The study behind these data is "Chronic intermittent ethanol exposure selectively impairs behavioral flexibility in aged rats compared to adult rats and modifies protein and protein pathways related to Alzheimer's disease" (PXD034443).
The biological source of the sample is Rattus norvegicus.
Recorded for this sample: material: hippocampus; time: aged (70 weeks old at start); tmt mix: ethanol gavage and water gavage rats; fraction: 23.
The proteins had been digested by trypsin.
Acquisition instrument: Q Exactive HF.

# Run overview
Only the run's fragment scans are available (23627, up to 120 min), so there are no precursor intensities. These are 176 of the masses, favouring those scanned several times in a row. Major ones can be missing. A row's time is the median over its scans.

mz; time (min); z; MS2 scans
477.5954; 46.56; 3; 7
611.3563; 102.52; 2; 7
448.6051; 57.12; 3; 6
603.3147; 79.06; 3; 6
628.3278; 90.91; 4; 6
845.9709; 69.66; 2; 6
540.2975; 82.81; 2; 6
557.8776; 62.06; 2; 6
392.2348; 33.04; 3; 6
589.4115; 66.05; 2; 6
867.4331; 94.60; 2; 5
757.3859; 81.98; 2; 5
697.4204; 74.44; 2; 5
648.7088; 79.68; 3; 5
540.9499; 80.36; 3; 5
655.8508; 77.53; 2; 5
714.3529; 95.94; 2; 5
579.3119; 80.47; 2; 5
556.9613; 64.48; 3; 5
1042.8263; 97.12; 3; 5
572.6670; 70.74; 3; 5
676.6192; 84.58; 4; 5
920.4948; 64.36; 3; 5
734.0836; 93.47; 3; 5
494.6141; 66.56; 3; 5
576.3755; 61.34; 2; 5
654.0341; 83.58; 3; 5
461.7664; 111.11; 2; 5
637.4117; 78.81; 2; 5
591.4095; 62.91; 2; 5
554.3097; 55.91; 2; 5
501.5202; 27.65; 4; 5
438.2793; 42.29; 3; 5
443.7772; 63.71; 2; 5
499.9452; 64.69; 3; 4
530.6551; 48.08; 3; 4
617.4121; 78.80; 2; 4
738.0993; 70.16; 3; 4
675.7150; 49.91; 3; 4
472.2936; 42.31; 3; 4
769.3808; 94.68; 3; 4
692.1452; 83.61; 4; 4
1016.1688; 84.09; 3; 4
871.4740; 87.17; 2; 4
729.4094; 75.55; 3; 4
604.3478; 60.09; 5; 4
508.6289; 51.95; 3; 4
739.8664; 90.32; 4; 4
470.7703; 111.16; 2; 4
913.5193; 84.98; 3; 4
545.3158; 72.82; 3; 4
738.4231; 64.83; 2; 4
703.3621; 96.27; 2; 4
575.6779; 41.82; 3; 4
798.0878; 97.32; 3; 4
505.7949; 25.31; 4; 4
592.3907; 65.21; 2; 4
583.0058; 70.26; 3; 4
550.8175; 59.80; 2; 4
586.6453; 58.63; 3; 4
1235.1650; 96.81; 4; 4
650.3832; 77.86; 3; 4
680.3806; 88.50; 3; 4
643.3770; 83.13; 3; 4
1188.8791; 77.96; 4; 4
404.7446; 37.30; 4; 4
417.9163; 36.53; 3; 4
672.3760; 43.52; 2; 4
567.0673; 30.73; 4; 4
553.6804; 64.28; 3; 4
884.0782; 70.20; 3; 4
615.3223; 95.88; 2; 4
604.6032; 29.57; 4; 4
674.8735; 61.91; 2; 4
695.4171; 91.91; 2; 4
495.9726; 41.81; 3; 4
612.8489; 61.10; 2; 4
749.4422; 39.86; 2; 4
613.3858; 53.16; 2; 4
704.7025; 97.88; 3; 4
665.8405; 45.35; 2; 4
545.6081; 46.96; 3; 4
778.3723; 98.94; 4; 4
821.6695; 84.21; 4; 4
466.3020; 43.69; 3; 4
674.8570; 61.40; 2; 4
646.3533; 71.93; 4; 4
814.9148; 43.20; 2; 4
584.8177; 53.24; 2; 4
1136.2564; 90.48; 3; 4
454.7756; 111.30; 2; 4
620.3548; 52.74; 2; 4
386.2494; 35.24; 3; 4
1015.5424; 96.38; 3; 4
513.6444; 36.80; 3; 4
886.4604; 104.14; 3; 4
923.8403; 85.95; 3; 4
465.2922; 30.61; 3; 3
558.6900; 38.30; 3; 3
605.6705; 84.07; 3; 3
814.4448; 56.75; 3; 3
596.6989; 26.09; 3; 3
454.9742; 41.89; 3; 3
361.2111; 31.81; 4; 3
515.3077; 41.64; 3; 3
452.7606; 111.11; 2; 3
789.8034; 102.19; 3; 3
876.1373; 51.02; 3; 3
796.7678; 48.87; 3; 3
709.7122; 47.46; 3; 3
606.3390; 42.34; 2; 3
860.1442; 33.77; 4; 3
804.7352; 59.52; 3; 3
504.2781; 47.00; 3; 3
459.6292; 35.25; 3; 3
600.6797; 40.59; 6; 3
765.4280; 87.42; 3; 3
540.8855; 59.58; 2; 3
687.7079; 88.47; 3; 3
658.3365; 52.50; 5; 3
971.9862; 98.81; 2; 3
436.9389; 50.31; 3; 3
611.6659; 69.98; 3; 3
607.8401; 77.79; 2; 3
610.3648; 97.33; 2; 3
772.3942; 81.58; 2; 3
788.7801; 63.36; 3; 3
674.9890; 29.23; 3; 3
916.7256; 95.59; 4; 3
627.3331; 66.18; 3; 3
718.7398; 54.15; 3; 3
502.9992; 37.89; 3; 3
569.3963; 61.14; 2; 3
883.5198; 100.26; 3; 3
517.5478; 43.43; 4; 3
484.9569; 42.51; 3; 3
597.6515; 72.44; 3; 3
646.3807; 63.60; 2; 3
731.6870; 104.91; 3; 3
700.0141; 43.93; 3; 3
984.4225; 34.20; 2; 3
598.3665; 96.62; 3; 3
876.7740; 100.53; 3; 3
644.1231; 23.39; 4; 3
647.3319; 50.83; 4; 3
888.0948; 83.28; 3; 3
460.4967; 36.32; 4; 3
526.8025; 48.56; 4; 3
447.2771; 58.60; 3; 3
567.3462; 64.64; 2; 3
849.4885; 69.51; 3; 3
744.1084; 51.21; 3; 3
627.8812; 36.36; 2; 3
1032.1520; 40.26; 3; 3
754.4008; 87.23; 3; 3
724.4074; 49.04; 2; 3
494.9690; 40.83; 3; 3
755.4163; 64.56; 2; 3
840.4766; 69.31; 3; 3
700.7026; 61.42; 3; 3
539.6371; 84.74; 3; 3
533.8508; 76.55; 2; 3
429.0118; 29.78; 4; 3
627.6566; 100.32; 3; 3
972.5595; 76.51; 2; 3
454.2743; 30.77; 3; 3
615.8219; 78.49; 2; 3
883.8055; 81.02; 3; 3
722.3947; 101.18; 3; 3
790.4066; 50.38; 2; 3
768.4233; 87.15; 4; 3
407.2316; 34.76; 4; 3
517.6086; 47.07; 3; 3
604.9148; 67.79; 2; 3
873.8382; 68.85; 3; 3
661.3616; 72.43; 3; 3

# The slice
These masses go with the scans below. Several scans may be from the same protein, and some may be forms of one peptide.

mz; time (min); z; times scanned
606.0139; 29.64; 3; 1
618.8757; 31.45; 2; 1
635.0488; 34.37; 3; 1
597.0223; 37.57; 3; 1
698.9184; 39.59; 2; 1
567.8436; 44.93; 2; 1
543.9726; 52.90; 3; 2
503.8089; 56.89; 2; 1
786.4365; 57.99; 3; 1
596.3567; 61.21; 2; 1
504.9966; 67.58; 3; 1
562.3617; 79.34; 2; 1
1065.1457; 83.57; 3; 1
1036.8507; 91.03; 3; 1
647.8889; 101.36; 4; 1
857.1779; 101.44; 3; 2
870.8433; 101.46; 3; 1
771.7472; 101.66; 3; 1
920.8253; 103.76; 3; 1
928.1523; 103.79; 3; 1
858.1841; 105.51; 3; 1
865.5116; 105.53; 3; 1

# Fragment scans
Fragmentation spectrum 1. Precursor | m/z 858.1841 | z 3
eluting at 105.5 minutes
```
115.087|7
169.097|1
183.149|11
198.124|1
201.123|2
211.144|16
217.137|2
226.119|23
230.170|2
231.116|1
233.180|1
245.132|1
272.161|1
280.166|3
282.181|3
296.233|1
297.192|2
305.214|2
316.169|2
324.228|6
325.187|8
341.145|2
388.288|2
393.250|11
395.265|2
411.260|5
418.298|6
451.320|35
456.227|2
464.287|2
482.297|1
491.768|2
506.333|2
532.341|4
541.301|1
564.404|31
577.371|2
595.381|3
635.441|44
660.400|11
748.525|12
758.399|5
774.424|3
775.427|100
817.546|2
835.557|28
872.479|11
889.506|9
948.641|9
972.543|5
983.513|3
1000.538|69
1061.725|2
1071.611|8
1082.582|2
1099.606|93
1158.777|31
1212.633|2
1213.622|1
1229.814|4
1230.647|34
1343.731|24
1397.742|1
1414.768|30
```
Proposed peptide: [+304.2071]-INQDPQVMLAPLISIALK[+304.2071] - 99%
From: Phosphoglucomutase-1 (Pgm1, P38652)
Ion assignments: 451.320 = y_1 | 564.404 = y_2 | 635.441 = y_3 | 748.525 = y_4 | 835.557 = y_5 | 948.641 = y_6 | 1061.725 = y_7 | 1158.777 = y_8 | 1229.814 = y_9 | 418.298 = b_1 | 532.341 = b_2 | 660.400 = b_3 | 775.427 = b_4 | 872.479 = b_5 | 1000.538 = b_6 | 1099.606 = b_7 | 1230.647 = b_8 | 1343.731 = b_9 | 1414.768 = b_10 | 817.546 = y_5-H2O | 758.399 = b_4-NH3 | 983.513 = b_6-NH3 | 1082.582 = b_7-NH3 | 1212.633 = b_8-H2O | 1213.622 = b_8-NH3 | 1397.742 = b_10-NH3 | 972.543 = a_6 | 1071.611 = a_7 | 169.097 = internal-AP | 183.149 = internal-PL-CO | 198.124 = internal-PQ-CO | 201.123 = internal-IS | 211.144 = internal-PL | 217.137 = internal-ML-CO | 226.119 = internal-PQ | 231.116 = internal-VM | 245.132 = internal-ML | 272.161 = internal-SIA | 282.181 = internal-LAP | 316.169 = internal-MLA | 324.228 = internal-PLI | 325.187 = internal-PQV | 341.145 = internal-QDP | 395.265 = internal-LAPL | 411.260 = internal-PLIS | 456.227 = internal-PQVM | 595.381 = internal-PLISIA | 305.214 = tag ion

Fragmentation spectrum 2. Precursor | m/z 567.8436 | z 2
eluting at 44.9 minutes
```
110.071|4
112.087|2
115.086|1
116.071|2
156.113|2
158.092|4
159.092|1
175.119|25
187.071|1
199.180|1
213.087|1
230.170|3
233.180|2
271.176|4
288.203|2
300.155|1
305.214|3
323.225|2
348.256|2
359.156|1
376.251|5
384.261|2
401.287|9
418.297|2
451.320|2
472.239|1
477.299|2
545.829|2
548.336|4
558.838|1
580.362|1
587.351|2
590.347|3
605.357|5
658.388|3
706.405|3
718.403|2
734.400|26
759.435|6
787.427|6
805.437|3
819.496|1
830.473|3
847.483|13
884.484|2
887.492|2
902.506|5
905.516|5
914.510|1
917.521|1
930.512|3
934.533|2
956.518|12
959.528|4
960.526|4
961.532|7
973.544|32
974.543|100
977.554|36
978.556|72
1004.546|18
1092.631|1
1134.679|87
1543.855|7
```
Proposed peptide: [+304.2071]-ATAGELLR - 99%
From: Retinol dehydrogenase 14 (Rdh14, A6HAN7)
Ion assignments: 175.119 = y_1 | 288.203 = y_2 | 401.287 = y_3 | 587.351 = y_5 | 658.388 = y_6 | 759.435 = y_7 | 376.251 = b_1 | 477.299 = b_2 | 548.336 = b_3 | 605.357 = b_4 | 734.400 = b_5 | 847.483 = b_6 | 158.092 = y_1-NH3 | 271.176 = y_2-NH3 | 384.261 = y_3-NH3 | 348.256 = a_1 | 706.405 = a_5 | 558.838 = p-H2O 2+ | 1134.679 = p | 112.087 = imm R-NH3 | 305.214 = tag ion

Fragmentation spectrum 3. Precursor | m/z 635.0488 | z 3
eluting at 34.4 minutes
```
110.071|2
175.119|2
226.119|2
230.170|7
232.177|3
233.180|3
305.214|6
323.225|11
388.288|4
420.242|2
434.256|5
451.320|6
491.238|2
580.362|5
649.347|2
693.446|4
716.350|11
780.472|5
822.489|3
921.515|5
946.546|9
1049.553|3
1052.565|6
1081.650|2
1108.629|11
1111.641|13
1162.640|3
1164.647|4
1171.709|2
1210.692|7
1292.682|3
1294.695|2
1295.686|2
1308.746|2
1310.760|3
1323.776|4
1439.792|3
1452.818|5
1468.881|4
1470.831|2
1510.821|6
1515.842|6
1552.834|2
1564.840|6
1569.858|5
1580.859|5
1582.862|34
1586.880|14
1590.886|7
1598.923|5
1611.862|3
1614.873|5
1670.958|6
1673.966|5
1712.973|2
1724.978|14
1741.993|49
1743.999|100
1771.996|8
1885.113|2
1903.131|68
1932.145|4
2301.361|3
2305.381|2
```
Proposed peptide: [+304.2071]-ESQK[+304.2071]EIEK[+304.2071] - 90%
From: Coiled-coil domain-containing protein 127 (Ccdc127, Q6PEB9)
Ion assignments: 451.320 = y_1 | 580.362 = y_2 | 693.446 = y_3 | 822.489 = y_4 | 434.256 = b_1 | 649.347 = b_3 | 1081.650 = b_4 | 1210.692 = b_5 | 1323.776 = b_6 | 1452.818 = b_7 | 1903.131 = p | 305.214 = tag ion

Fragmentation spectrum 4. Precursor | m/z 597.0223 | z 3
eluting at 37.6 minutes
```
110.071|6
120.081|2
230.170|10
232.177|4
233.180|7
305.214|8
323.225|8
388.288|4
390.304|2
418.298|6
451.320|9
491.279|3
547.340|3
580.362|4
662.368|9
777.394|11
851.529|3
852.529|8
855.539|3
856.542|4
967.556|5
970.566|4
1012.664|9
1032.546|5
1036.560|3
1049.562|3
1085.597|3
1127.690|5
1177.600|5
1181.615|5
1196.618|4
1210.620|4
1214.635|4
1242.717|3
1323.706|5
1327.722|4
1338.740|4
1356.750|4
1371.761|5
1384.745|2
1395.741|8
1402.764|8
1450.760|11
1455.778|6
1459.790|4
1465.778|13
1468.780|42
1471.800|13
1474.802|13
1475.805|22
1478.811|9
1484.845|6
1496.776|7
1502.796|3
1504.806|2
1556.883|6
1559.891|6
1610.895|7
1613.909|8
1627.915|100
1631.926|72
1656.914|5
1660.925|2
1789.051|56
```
Proposed peptide: [+304.2071]-LEDDK[+304.2071]EK[+304.2071] - 90%
From: ATP binding cassette subfamily A member 13 (Abca13, A0A8I6ALI8)
Ion assignments: 451.320 = y_1 | 580.362 = y_2 | 1012.664 = y_3 | 1127.690 = y_4 | 1242.717 = y_5 | 1371.761 = y_6 | 418.298 = b_1 | 547.340 = b_2 | 662.368 = b_3 | 777.394 = b_4 | 1338.740 = b_6 | 390.304 = a_1 | 1789.051 = p | 305.214 = tag ion

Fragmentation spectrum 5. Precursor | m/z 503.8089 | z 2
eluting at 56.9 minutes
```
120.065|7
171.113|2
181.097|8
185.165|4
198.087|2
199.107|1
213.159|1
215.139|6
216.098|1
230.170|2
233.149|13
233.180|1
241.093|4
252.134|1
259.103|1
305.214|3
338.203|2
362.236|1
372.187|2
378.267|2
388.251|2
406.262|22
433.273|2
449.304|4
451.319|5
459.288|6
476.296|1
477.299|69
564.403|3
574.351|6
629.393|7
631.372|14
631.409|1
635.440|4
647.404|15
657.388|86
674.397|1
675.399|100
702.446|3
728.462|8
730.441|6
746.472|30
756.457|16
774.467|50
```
Proposed peptide: [+304.2071]-TAPTVIT - 99%
From: Phosphoglucomutase-1 (Pgm1, P38652)
Ion assignments: 120.065 = y_1 | 233.149 = y_2 | 406.262 = b_1 | 477.299 = b_2 | 574.351 = b_3 | 675.399 = b_4 | 774.467 = b_5 | 215.139 = y_2-H2O | 459.288 = b_2-H2O | 657.388 = b_4-H2O | 756.457 = b_5-H2O | 378.267 = a_1 | 449.304 = a_2 | 647.404 = a_4 | 746.472 = a_5 | 171.113 = internal-PT-CO | 181.097 = internal-PT-H2O | 185.165 = internal-VI-CO | 199.107 = internal-PT | 213.159 = internal-VI | 305.214 = tag ion

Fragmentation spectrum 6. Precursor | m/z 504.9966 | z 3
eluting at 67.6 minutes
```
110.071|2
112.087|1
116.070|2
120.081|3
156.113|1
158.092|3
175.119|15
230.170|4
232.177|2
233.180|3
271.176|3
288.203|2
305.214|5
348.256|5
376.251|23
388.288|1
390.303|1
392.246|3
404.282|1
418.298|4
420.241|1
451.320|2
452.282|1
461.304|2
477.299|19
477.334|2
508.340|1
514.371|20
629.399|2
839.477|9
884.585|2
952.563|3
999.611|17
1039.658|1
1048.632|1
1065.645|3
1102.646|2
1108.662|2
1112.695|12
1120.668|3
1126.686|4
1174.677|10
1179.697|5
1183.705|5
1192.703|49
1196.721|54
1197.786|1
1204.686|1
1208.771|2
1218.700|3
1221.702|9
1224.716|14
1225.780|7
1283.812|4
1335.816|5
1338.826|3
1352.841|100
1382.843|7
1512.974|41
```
Proposed peptide: [+304.2071]-FK[+304.2071]DLLLR - 85%; else [+304.2071]-FK[+304.2071]DLILR - 15%
From: ATP binding cassette subfamily A member 13 (Abca13, A0A8I6ALI8)
Ion assignments, assuming the first: 175.119 = y_1 | 288.203 = y_2 | 514.371 = y_4 | 629.399 = y_5 | 452.282 = b_1 | 884.585 = b_2 | 999.611 = b_3 | 1112.695 = b_4 | 1225.780 = b_5 | 158.092 = y_1-NH3 | 271.176 = y_2-NH3 | 1197.786 = a_5 | 1512.974 = p | 112.087 = imm R-NH3 | 120.081 = imm F | 305.214 = tag ion

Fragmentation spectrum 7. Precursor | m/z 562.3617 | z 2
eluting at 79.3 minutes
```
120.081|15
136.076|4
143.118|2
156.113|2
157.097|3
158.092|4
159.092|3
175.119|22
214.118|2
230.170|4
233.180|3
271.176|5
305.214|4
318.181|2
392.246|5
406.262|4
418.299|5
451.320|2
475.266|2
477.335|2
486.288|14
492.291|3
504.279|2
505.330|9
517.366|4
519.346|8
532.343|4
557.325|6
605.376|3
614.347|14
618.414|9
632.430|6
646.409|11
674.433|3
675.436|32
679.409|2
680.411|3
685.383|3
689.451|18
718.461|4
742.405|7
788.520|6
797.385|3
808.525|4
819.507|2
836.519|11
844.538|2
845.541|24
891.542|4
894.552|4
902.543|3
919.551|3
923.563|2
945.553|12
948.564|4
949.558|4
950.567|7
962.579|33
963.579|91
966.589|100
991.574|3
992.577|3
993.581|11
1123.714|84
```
Proposed peptide: [+304.2071]-TLIGFLR - 99%
From: U6 snRNA-associated Sm-like protein LSm1 (Lsm1, A0ABK0LWE5)
Ion assignments: 175.119 = y_1 | 492.291 = y_4 | 605.376 = y_5 | 718.461 = y_6 | 406.262 = b_1 | 519.346 = b_2 | 632.430 = b_3 | 689.451 = b_4 | 836.519 = b_5 | 158.092 = y_1-NH3 | 271.176 = y_2-NH3 | 475.266 = y_4-NH3 | 808.525 = a_5 | 1123.714 = p | 120.081 = imm F | 305.214 = tag ion

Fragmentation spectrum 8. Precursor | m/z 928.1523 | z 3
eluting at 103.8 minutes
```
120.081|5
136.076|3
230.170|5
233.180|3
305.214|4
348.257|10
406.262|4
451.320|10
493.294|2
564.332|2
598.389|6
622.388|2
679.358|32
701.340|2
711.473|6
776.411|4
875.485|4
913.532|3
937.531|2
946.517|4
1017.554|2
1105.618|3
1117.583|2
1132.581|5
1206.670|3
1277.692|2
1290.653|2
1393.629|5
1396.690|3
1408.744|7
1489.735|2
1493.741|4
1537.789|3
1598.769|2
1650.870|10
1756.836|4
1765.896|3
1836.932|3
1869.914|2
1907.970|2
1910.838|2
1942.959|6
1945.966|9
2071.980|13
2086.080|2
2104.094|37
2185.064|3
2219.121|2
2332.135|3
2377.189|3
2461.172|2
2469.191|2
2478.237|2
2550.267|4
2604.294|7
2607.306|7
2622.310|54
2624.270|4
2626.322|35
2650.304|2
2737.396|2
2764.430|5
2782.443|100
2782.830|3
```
Proposed peptide: no reliable match

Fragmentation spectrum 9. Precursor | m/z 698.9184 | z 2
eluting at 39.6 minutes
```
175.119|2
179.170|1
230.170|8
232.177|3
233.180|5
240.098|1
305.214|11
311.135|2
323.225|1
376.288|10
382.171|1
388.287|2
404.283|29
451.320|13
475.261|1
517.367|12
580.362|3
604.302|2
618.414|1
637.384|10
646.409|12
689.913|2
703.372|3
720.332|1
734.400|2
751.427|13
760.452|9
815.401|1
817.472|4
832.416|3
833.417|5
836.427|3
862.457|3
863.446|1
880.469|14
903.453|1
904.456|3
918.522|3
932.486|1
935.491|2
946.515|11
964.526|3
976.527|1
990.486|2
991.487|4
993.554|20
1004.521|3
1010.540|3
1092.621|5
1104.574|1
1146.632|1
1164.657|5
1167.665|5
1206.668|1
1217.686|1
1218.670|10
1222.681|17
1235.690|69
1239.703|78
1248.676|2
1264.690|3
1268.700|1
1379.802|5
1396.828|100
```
Proposed peptide: [+304.2071]-VIENGEK[+304.2071] - 99%
From: Rho GTPase-activating protein 12 (Arhgap12, A0A8I6AN18)
Ion assignments: 451.320 = y_1 | 580.362 = y_2 | 637.384 = y_3 | 751.427 = y_4 | 880.469 = y_5 | 993.554 = y_6 | 404.283 = b_1 | 517.367 = b_2 | 646.409 = b_3 | 760.452 = b_4 | 817.472 = b_5 | 946.515 = b_6 | 734.400 = y_4-NH3 | 862.457 = y_5-H2O | 863.446 = y_5-NH3 | 976.527 = y_6-NH3 | 376.288 = a_1 | 618.414 = a_3 | 918.522 = a_6 | 689.913 = p-H2O 2+ | 1396.828 = p | 305.214 = tag ion

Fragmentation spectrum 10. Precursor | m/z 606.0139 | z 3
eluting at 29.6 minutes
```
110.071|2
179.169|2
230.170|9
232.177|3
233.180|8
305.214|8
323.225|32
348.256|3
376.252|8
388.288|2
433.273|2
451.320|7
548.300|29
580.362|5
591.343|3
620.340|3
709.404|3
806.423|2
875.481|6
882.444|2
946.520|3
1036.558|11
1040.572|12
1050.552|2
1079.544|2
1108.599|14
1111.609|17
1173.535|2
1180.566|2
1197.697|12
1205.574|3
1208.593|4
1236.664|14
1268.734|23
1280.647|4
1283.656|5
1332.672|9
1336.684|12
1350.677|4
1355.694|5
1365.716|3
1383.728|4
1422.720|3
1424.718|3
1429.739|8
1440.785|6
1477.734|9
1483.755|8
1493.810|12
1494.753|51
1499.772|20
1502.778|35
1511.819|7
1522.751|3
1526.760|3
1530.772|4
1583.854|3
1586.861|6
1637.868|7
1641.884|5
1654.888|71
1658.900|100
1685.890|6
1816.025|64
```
Proposed peptide: no confident match

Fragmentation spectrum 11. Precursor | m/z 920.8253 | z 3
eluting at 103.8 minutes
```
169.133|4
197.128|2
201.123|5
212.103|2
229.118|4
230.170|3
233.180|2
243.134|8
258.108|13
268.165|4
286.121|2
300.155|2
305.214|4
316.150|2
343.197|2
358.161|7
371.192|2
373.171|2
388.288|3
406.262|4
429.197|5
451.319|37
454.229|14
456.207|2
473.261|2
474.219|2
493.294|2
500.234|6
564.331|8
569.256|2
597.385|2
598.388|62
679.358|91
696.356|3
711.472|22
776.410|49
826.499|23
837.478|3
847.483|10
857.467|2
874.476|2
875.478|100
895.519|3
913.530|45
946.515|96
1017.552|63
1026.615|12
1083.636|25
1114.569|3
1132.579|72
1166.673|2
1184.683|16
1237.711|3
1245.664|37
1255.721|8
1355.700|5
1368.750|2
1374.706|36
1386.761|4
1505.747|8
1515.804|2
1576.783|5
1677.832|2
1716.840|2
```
Proposed peptide: [+304.2071]-TSADPVAADLEMATGLSDIFK[+304.2071] - 99%
From: Coiled-coil domain-containing protein 127 (Ccdc127, Q6PEB9)
Ion assignments: 451.319 = y_1 | 598.388 = y_2 | 711.472 = y_3 | 826.499 = y_4 | 913.530 = y_5 | 1026.615 = y_6 | 1083.636 = y_7 | 1184.683 = y_8 | 1255.721 = y_9 | 1386.761 = y_10 | 1515.804 = y_11 | 406.262 = b_1 | 493.294 = b_2 | 564.331 = b_3 | 679.358 = b_4 | 776.410 = b_5 | 875.478 = b_6 | 946.515 = b_7 | 1017.552 = b_8 | 1132.579 = b_9 | 1245.664 = b_10 | 1374.706 = b_11 | 1505.747 = b_12 | 1576.783 = b_13 | 1677.832 = b_14 | 895.519 = y_5-H2O | 1166.673 = y_8-H2O | 1237.711 = y_9-H2O | 1368.750 = y_10-H2O | 857.467 = b_6-H2O | 1114.569 = b_9-H2O | 1716.840 = b_15-H2O | 847.483 = a_6 | 169.133 = internal-PV-CO | 197.128 = internal-PV | 201.123 = internal-LS | 229.118 = internal-DL | 243.134 = internal-LE | 258.108 = internal-AAD | 268.165 = internal-PVA | 300.155 = internal-ADL | 316.150 = internal-LSD | 343.197 = internal-ATGL | 358.161 = internal-DLE | 371.192 = internal-AADL | 373.171 = internal-GLSD | 429.197 = internal-ADLE | 454.229 = internal-PVAAD | 305.214 = tag ion

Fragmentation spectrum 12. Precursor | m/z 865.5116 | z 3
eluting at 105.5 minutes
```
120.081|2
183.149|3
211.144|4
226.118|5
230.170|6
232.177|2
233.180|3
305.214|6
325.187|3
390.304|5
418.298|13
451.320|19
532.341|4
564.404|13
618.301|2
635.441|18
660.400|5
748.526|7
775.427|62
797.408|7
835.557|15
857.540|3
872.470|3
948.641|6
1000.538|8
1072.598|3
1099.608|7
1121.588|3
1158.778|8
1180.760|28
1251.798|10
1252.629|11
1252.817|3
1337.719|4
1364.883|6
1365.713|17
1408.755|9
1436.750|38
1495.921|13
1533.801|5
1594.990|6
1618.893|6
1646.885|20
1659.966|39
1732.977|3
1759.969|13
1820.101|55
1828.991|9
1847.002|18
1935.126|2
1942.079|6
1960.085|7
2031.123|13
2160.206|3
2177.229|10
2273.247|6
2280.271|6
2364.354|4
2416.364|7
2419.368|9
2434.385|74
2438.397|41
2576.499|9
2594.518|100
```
Proposed peptide: unassigned

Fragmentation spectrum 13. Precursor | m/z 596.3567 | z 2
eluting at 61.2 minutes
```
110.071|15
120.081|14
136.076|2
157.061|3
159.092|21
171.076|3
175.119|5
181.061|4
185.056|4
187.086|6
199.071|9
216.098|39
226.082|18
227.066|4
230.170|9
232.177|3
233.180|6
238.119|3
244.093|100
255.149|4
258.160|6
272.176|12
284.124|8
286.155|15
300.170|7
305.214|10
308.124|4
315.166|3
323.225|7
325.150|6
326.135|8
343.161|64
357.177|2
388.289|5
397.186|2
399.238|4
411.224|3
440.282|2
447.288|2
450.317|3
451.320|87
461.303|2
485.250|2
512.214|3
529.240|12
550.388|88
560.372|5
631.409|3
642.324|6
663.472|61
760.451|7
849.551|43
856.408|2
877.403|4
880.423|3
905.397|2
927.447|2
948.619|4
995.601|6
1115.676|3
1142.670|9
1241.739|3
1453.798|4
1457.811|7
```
Proposed peptide: NEVWLVK[+304.2071] - 98%
From: Heme-binding protein 1 (Hebp1, A0A9K3Y6Z3)
Ion assignments: 451.320 = y_1 | 550.388 = y_2 | 663.472 = y_3 | 849.551 = y_4 | 948.619 = y_5 | 244.093 = b_2 | 343.161 = b_3 | 529.240 = b_4 | 642.324 = b_5 | 226.082 = b_2-H2O | 227.066 = b_2-NH3 | 325.150 = b_3-H2O | 326.135 = b_3-NH3 | 512.214 = b_4-NH3 | 216.098 = a_2 | 315.166 = a_3 | 258.160 = internal-VW-CO | 272.176 = internal-WL-CO | 286.155 = internal-VW | 300.170 = internal-WL | 399.238 = internal-VWL | 159.092 = imm W | 305.214 = tag ion

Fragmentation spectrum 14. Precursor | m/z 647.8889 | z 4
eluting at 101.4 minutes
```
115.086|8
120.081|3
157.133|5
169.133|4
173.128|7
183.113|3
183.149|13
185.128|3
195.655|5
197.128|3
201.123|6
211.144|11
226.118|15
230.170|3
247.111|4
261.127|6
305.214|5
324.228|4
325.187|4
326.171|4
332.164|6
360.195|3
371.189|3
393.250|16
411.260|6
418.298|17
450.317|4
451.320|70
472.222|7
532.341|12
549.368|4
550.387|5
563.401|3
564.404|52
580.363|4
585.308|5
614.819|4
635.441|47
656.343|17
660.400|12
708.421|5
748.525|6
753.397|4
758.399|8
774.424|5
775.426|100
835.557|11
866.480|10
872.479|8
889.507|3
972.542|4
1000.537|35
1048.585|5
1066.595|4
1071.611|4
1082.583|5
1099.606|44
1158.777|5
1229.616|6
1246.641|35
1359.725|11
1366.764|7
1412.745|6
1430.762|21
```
Against scan 1, this peptide measures about 16.00 Da heavier. The peaks in common include scan 1's b_6, b_7, y_1, y_2, y_3, y_4, y_5 and y_8. Moved by the same mass: scan 1's b_8 to 1246.641, b_9 to 1359.725, b_10 to 1430.762.
Proposed peptide: [+304.2071]-INQDPQVM[+15.9949]LAPLISIALK[+304.2071] - 99%
From: Phosphoglucomutase-1 (Pgm1, P38652)
Ion assignments: 451.320 = y_1 | 564.404 = y_2 | 635.441 = y_3 | 748.525 = y_4 | 835.557 = y_5 | 1158.777 = y_8 | 418.298 = b_1 | 532.341 = b_2 | 660.400 = b_3 | 775.426 = b_4 | 872.479 = b_5 | 1000.537 = b_6 | 1099.606 = b_7 | 1246.641 = b_8 | 1359.725 = b_9 | 1430.762 = b_10 | 758.399 = b_4-NH3 | 1082.583 = b_7-NH3 | 1229.616 = b_8-NH3 | 1366.764 = b_10-CH4SO | 1412.745 = b_10-H2O | 972.542 = a_6 | 1071.611 = a_7 | 157.133 = internal-LA-CO | 173.128 = internal-IS-CO | 183.113 = internal-IS-H2O | 183.149 = internal-PL-CO | 185.128 = internal-LA | 201.123 = internal-IS | 211.144 = internal-PL | 226.118 = internal-PQ | 247.111 = internal-VM[+15.9949] | 261.127 = internal-M[+15.9949]L | 324.228 = internal-PLI | 325.187 = internal-PQV | 332.164 = internal-M[+15.9949]LA | 360.195 = internal-VM[+15.9949]L | 411.260 = internal-PLIS | 472.222 = internal-PQVM[+15.9949] | 585.308 = internal-PQVM[+15.9949]L | 656.343 = internal-PQVM[+15.9949]LA | 305.214 = tag ion

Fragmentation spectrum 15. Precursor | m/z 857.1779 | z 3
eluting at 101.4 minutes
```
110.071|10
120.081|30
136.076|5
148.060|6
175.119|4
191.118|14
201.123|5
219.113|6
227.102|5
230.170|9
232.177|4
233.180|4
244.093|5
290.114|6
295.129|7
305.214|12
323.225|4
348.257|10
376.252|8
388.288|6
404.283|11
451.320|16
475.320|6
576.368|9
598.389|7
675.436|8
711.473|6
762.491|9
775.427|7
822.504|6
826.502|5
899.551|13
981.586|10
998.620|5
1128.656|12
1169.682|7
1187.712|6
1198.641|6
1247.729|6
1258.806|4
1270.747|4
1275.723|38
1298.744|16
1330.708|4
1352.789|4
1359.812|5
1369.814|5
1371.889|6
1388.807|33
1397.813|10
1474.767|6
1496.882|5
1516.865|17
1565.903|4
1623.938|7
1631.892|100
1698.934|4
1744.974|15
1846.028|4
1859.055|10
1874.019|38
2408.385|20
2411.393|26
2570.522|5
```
Proposed peptide: [+304.2071]-AVTVFFNDIK[+304.2071]DIFK[+304.2071] - 99%
From: Monocarboxylate transporter 2 (Slc16a7, Q63344)
Ion assignments: 451.320 = y_1 | 598.389 = y_2 | 711.473 = y_3 | 826.502 = y_4 | 1258.806 = y_5 | 1371.889 = y_6 | 376.252 = b_1 | 475.320 = b_2 | 576.368 = b_3 | 675.436 = b_4 | 822.504 = b_5 | 1198.641 = b_8 | 1859.055 = b_11 | 348.257 = a_1 | 120.081 = imm F | 305.214 = tag ion

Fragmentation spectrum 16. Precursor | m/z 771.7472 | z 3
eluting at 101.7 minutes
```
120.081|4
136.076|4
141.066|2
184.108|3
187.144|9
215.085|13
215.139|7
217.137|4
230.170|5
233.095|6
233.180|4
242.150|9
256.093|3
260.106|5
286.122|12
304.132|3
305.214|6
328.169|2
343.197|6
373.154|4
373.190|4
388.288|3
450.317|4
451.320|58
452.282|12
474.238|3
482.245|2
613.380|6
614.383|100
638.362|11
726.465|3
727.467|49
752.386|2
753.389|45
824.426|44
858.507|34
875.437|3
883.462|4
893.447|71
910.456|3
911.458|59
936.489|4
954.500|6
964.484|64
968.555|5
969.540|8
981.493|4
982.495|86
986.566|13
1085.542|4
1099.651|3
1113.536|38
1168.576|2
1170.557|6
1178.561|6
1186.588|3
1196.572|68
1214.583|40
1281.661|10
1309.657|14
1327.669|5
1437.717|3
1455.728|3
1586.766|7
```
Proposed peptide: [+304.2071]-FWDASAMTLQMLYK[+304.2071] - 99%
From: Syntaxin binding protein 5L (Stxbp5l, D3ZU84)
Ion assignments: 451.320 = y_1 | 614.383 = y_2 | 727.467 = y_3 | 858.507 = y_4 | 986.566 = y_5 | 1099.651 = y_6 | 452.282 = b_1 | 638.362 = b_2 | 753.389 = b_3 | 824.426 = b_4 | 911.458 = b_5 | 982.495 = b_6 | 1113.536 = b_7 | 1214.583 = b_8 | 1327.669 = b_9 | 1455.728 = b_10 | 1586.766 = b_11 | 969.540 = y_5-NH3 | 893.447 = b_5-H2O | 964.484 = b_6-H2O | 1196.572 = b_8-H2O | 1309.657 = b_9-H2O | 1437.717 = b_10-H2O | 883.462 = a_5 | 954.500 = a_6 | 1085.542 = a_7 | 1186.588 = a_8 | 187.144 = internal-TL-CO | 215.085 = internal-MT-H2O | 215.139 = internal-TL | 233.095 = internal-MT | 242.150 = internal-LQ | 260.106 = internal-QM | 286.122 = internal-AMT-H2O | 304.132 = internal-AMT | 343.197 = internal-TLQ | 373.190 = internal-LQM | 474.238 = internal-MTLQ | 120.081 = imm F | 136.076 = imm Y | 305.214 = tag ion

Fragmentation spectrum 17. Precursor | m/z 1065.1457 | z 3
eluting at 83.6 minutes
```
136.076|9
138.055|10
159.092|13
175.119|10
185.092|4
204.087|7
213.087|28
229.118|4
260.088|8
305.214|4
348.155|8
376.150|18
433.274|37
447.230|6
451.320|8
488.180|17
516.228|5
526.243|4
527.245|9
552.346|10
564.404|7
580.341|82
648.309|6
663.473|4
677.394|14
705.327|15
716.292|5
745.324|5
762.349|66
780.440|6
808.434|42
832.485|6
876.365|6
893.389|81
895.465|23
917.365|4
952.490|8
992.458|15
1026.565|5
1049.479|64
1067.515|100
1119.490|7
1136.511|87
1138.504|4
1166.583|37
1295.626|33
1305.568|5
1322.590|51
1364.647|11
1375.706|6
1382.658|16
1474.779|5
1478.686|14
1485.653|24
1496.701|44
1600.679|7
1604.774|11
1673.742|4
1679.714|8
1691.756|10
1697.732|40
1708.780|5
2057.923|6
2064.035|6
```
Proposed peptide: [+304.2071]-QFPMSGDVESNPDYWSGVMGGNSGTNR - 99%
From: Immunoglobulin-like domain containing receptor 2 (Ildr2, D3ZGJ1)
Ion assignments: 175.119 = y_1 | 447.230 = y_4 | 648.309 = y_6 | 705.327 = y_7 | 762.349 = y_8 | 893.389 = y_9 | 992.458 = y_10 | 1049.479 = y_11 | 1136.511 = y_12 | 1322.590 = y_13 | 1485.653 = y_14 | 1600.679 = y_15 | 1697.732 = y_16 | 433.274 = b_1 | 580.341 = b_2 | 677.394 = b_3 | 808.434 = b_4 | 895.465 = b_5 | 952.490 = b_6 | 1067.515 = b_7 | 1166.583 = b_8 | 1295.626 = b_9 | 1382.658 = b_10 | 1496.701 = b_11 | 1708.780 = b_13 | 2057.923 = b_15 | 745.324 = y_8-NH3 | 876.365 = y_9-NH3 | 1119.490 = y_12-NH3 | 1305.568 = y_13-NH3 | 1679.714 = y_16-H2O | 1364.647 = b_10-H2O | 1478.686 = b_11-H2O | 1691.756 = b_13-NH3 | 552.346 = a_2 | 780.440 = a_4 | 185.092 = internal-PD-CO | 213.087 = internal-PD | 229.118 = internal-VE | 260.088 = internal-SGD | 376.150 = internal-PDY | 488.180 = internal-PMSGD | 136.076 = imm Y | 159.092 = imm W | 305.214 = tag ion

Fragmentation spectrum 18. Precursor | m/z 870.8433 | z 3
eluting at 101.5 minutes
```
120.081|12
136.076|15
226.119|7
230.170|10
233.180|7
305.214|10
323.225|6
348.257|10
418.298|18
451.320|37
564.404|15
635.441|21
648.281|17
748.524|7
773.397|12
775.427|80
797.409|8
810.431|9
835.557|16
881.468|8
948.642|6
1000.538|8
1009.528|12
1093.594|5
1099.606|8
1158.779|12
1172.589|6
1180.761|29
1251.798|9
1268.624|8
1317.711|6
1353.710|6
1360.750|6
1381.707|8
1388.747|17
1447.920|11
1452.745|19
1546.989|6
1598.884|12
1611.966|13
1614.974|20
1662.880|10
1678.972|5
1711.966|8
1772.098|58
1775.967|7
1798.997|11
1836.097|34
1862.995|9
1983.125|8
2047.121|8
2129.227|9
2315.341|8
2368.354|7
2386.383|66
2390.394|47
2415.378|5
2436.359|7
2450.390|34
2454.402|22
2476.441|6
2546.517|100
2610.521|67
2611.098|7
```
Proposed peptide: no reliable match

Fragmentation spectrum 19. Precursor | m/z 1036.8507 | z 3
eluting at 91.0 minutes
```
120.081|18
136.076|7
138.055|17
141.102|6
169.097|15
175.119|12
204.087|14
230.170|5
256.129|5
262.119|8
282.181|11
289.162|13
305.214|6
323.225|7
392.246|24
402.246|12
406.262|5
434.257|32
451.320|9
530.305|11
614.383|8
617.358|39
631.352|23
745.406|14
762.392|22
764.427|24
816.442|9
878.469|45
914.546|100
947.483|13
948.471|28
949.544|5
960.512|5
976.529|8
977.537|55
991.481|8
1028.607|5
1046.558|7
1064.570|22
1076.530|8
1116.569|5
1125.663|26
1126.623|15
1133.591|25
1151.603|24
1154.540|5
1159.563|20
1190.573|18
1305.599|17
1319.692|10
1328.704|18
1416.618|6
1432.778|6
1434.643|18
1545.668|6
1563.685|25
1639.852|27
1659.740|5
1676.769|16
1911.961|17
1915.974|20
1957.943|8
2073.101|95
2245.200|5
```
Proposed peptide: [+304.2071]-SPQFNVSSPALLEEDNQWMTQINR - 99%
From: N-terminal EF-hand calcium-binding protein 1 (Necab1, Q9ESB5)
Ion assignments: 175.119 = y_1 | 289.162 = y_2 | 402.246 = y_3 | 530.305 = y_4 | 631.352 = y_5 | 762.392 = y_6 | 948.471 = y_7 | 1076.530 = y_8 | 1190.573 = y_9 | 1305.599 = y_10 | 1434.643 = y_11 | 1563.685 = y_12 | 1676.769 = y_13 | 1957.943 = y_16 | 392.246 = b_1 | 617.358 = b_3 | 764.427 = b_4 | 878.469 = b_5 | 977.537 = b_6 | 1064.570 = b_7 | 1151.603 = b_8 | 1319.692 = b_10 | 1432.778 = b_11 | 1545.668 = y_12-H2O | 1659.740 = y_13-NH3 | 960.512 = b_6-NH3 | 1046.558 = b_7-H2O | 1133.591 = b_8-H2O | 949.544 = a_6 | 141.102 = internal-PA-CO | 169.097 = internal-PA | 256.129 = internal-SPA | 262.119 = internal-FN | 282.181 = internal-PAL | 120.081 = imm F | 305.214 = tag ion

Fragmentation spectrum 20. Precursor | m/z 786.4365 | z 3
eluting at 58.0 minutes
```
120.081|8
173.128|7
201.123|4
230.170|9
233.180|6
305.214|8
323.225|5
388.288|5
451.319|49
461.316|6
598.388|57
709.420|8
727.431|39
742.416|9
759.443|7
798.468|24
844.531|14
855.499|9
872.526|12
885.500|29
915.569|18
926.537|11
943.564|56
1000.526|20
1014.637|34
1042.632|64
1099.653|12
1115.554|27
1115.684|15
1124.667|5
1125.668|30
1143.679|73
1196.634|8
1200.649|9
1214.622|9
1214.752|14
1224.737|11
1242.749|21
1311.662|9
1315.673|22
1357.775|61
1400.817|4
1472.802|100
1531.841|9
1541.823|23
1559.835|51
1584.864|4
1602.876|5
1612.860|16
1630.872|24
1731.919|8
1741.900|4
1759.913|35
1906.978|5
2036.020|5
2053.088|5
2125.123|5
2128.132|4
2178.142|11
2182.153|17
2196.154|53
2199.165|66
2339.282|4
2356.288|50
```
Proposed peptide: [+304.2071]-RPSNLAVTVDDSAEFK[+304.2071] - 99%
From: Roundabout homolog 1 (Robo1, O55005)
Ion assignments: 451.319 = y_1 | 598.388 = y_2 | 727.431 = y_3 | 798.468 = y_4 | 885.500 = y_5 | 1000.526 = y_6 | 1115.554 = y_7 | 1214.622 = y_8 | 1315.673 = y_9 | 461.316 = b_1 | 759.443 = b_4 | 872.526 = b_5 | 943.564 = b_6 | 1042.632 = b_7 | 1143.679 = b_8 | 1242.749 = b_9 | 1357.775 = b_10 | 1472.802 = b_11 | 1559.835 = b_12 | 1630.872 = b_13 | 1759.913 = b_14 | 1906.978 = b_15 | 709.420 = y_3-H2O | 742.416 = b_4-NH3 | 855.499 = b_5-NH3 | 926.537 = b_6-NH3 | 1125.668 = b_8-H2O | 1224.737 = b_9-H2O | 1541.823 = b_12-H2O | 1612.860 = b_13-H2O | 1741.900 = b_14-H2O | 844.531 = a_5 | 915.569 = a_6 | 1014.637 = a_7 | 1115.684 = a_8 | 1214.752 = a_9 | 1531.841 = a_12 | 1602.876 = a_13 | 1731.919 = a_14 | 173.128 = internal-VT-CO | 201.123 = internal-VT | 120.081 = imm F | 305.214 = tag ion

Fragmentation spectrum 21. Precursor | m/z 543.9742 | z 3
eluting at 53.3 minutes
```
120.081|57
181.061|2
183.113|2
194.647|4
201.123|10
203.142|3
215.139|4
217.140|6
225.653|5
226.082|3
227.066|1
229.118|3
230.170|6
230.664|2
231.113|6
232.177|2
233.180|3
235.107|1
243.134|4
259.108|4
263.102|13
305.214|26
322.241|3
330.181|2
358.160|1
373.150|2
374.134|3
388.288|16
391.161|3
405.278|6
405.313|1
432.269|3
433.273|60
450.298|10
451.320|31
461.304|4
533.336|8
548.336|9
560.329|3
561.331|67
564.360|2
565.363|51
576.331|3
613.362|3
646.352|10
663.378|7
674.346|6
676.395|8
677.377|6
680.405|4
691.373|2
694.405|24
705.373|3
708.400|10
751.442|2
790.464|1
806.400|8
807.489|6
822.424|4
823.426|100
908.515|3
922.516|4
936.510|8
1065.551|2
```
Proposed peptide: [+304.2071]-QQFDLENK[+304.2071] - 99%
From: Phosphoglucomutase-1 (Pgm1, P38652)
Ion assignments: 451.320 = y_1 | 565.363 = y_2 | 694.405 = y_3 | 807.489 = y_4 | 922.516 = y_5 | 433.273 = b_1 | 561.331 = b_2 | 708.400 = b_3 | 823.426 = b_4 | 936.510 = b_5 | 1065.551 = b_6 | 548.336 = y_2-NH3 | 676.395 = y_3-H2O | 677.377 = y_3-NH3 | 790.464 = y_4-NH3 | 691.373 = b_3-NH3 | 806.400 = b_4-NH3 | 405.278 = a_1 | 533.336 = a_2 | 680.405 = a_3 | 908.515 = a_5 | 201.123 = internal-DL-CO | 215.139 = internal-LE-CO | 229.118 = internal-DL | 235.107 = internal-FD-CO | 243.134 = internal-LE | 263.102 = internal-FD | 358.160 = internal-DLE | 391.161 = internal-QFD | 120.081 = imm F | 305.214 = tag ion

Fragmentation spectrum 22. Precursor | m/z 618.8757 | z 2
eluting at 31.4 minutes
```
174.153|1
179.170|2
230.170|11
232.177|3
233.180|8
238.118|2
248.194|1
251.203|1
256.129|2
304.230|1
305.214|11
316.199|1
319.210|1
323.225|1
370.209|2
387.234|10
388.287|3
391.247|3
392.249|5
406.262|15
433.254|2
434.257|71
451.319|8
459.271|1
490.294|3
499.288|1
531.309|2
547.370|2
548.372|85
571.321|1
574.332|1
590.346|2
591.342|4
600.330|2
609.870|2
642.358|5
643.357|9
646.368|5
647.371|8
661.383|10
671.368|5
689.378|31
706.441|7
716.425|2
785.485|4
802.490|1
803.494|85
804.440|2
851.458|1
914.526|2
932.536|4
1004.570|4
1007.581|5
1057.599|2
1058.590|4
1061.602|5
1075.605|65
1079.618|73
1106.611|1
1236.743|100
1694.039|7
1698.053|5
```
Proposed peptide: unknown

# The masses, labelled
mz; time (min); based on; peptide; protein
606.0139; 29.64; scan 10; unassigned; -
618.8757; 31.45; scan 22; unassigned; -
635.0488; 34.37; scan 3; [+304.2071]-ESQK[+304.2071]EIEK[+304.2071]; Ccdc127
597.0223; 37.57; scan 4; [+304.2071]-LEDDK[+304.2071]EK[+304.2071]; Abca13
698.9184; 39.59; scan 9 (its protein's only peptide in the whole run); [+304.2071]-VIENGEK[+304.2071]; Arhgap12 (rests on one peptide)
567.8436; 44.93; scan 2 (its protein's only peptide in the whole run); [+304.2071]-ATAGELLR; Rdh14 (rests on one peptide)
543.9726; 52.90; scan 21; [+304.2071]-QQFDLENK[+304.2071]; Pgm1
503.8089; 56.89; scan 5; [+304.2071]-TAPTVIT; Pgm1
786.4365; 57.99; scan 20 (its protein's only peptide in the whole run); [+304.2071]-RPSNLAVTVDDSAEFK[+304.2071]; Robo1 (rests on one peptide)
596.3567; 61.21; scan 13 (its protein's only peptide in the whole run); NEVWLVK[+304.2071]; Hebp1 (rests on one peptide)
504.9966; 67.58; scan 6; [+304.2071]-FK[+304.2071]DLLLR; Abca13
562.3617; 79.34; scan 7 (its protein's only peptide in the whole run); [+304.2071]-TLIGFLR; Lsm1 (rests on one peptide)
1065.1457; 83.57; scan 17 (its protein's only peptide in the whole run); [+304.2071]-QFPMSGDVESNPDYWSGVMGGNSGTNR; Ildr2 (rests on one peptide)
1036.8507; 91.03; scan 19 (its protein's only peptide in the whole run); [+304.2071]-SPQFNVSSPALLEEDNQWMTQINR; Necab1 (rests on one peptide)
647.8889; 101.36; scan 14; [+304.2071]-INQDPQVM[+15.9949]LAPLISIALK[+304.2071]; Pgm1
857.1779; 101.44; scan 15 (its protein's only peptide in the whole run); [+304.2071]-AVTVFFNDIK[+304.2071]DIFK[+304.2071]; Slc16a7 (rests on one peptide)
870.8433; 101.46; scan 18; unassigned; -
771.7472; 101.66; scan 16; [+304.2071]-FWDASAMTLQMLYK[+304.2071]; Stxbp5l
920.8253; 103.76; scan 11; [+304.2071]-TSADPVAADLEMATGLSDIFK[+304.2071]; Ccdc127
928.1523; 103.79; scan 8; unassigned; -
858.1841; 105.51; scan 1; [+304.2071]-INQDPQVMLAPLISIALK[+304.2071]; Pgm1
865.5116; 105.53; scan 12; unassigned; -

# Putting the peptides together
- Scans 1, 5, 14 and 21: 3 peptides of Phosphoglucomutase-1 (Pgm1, P38652). These scans cover residues 173-180, 528-545 and 556-562 of its 562 residues.
- Scans 3 and 11: 2 peptides of Coiled-coil domain-containing protein 127 (Ccdc127, Q6PEB9). These scans cover residues 47-54 and 194-214 of its 260 residues.
- Scans 4 and 6: 2 peptides of ATP binding cassette subfamily A member 13 (Abca13, A0A8I6ALI8). These scans cover residues 1525-1531 and 3239-3245 of its 5029 residues.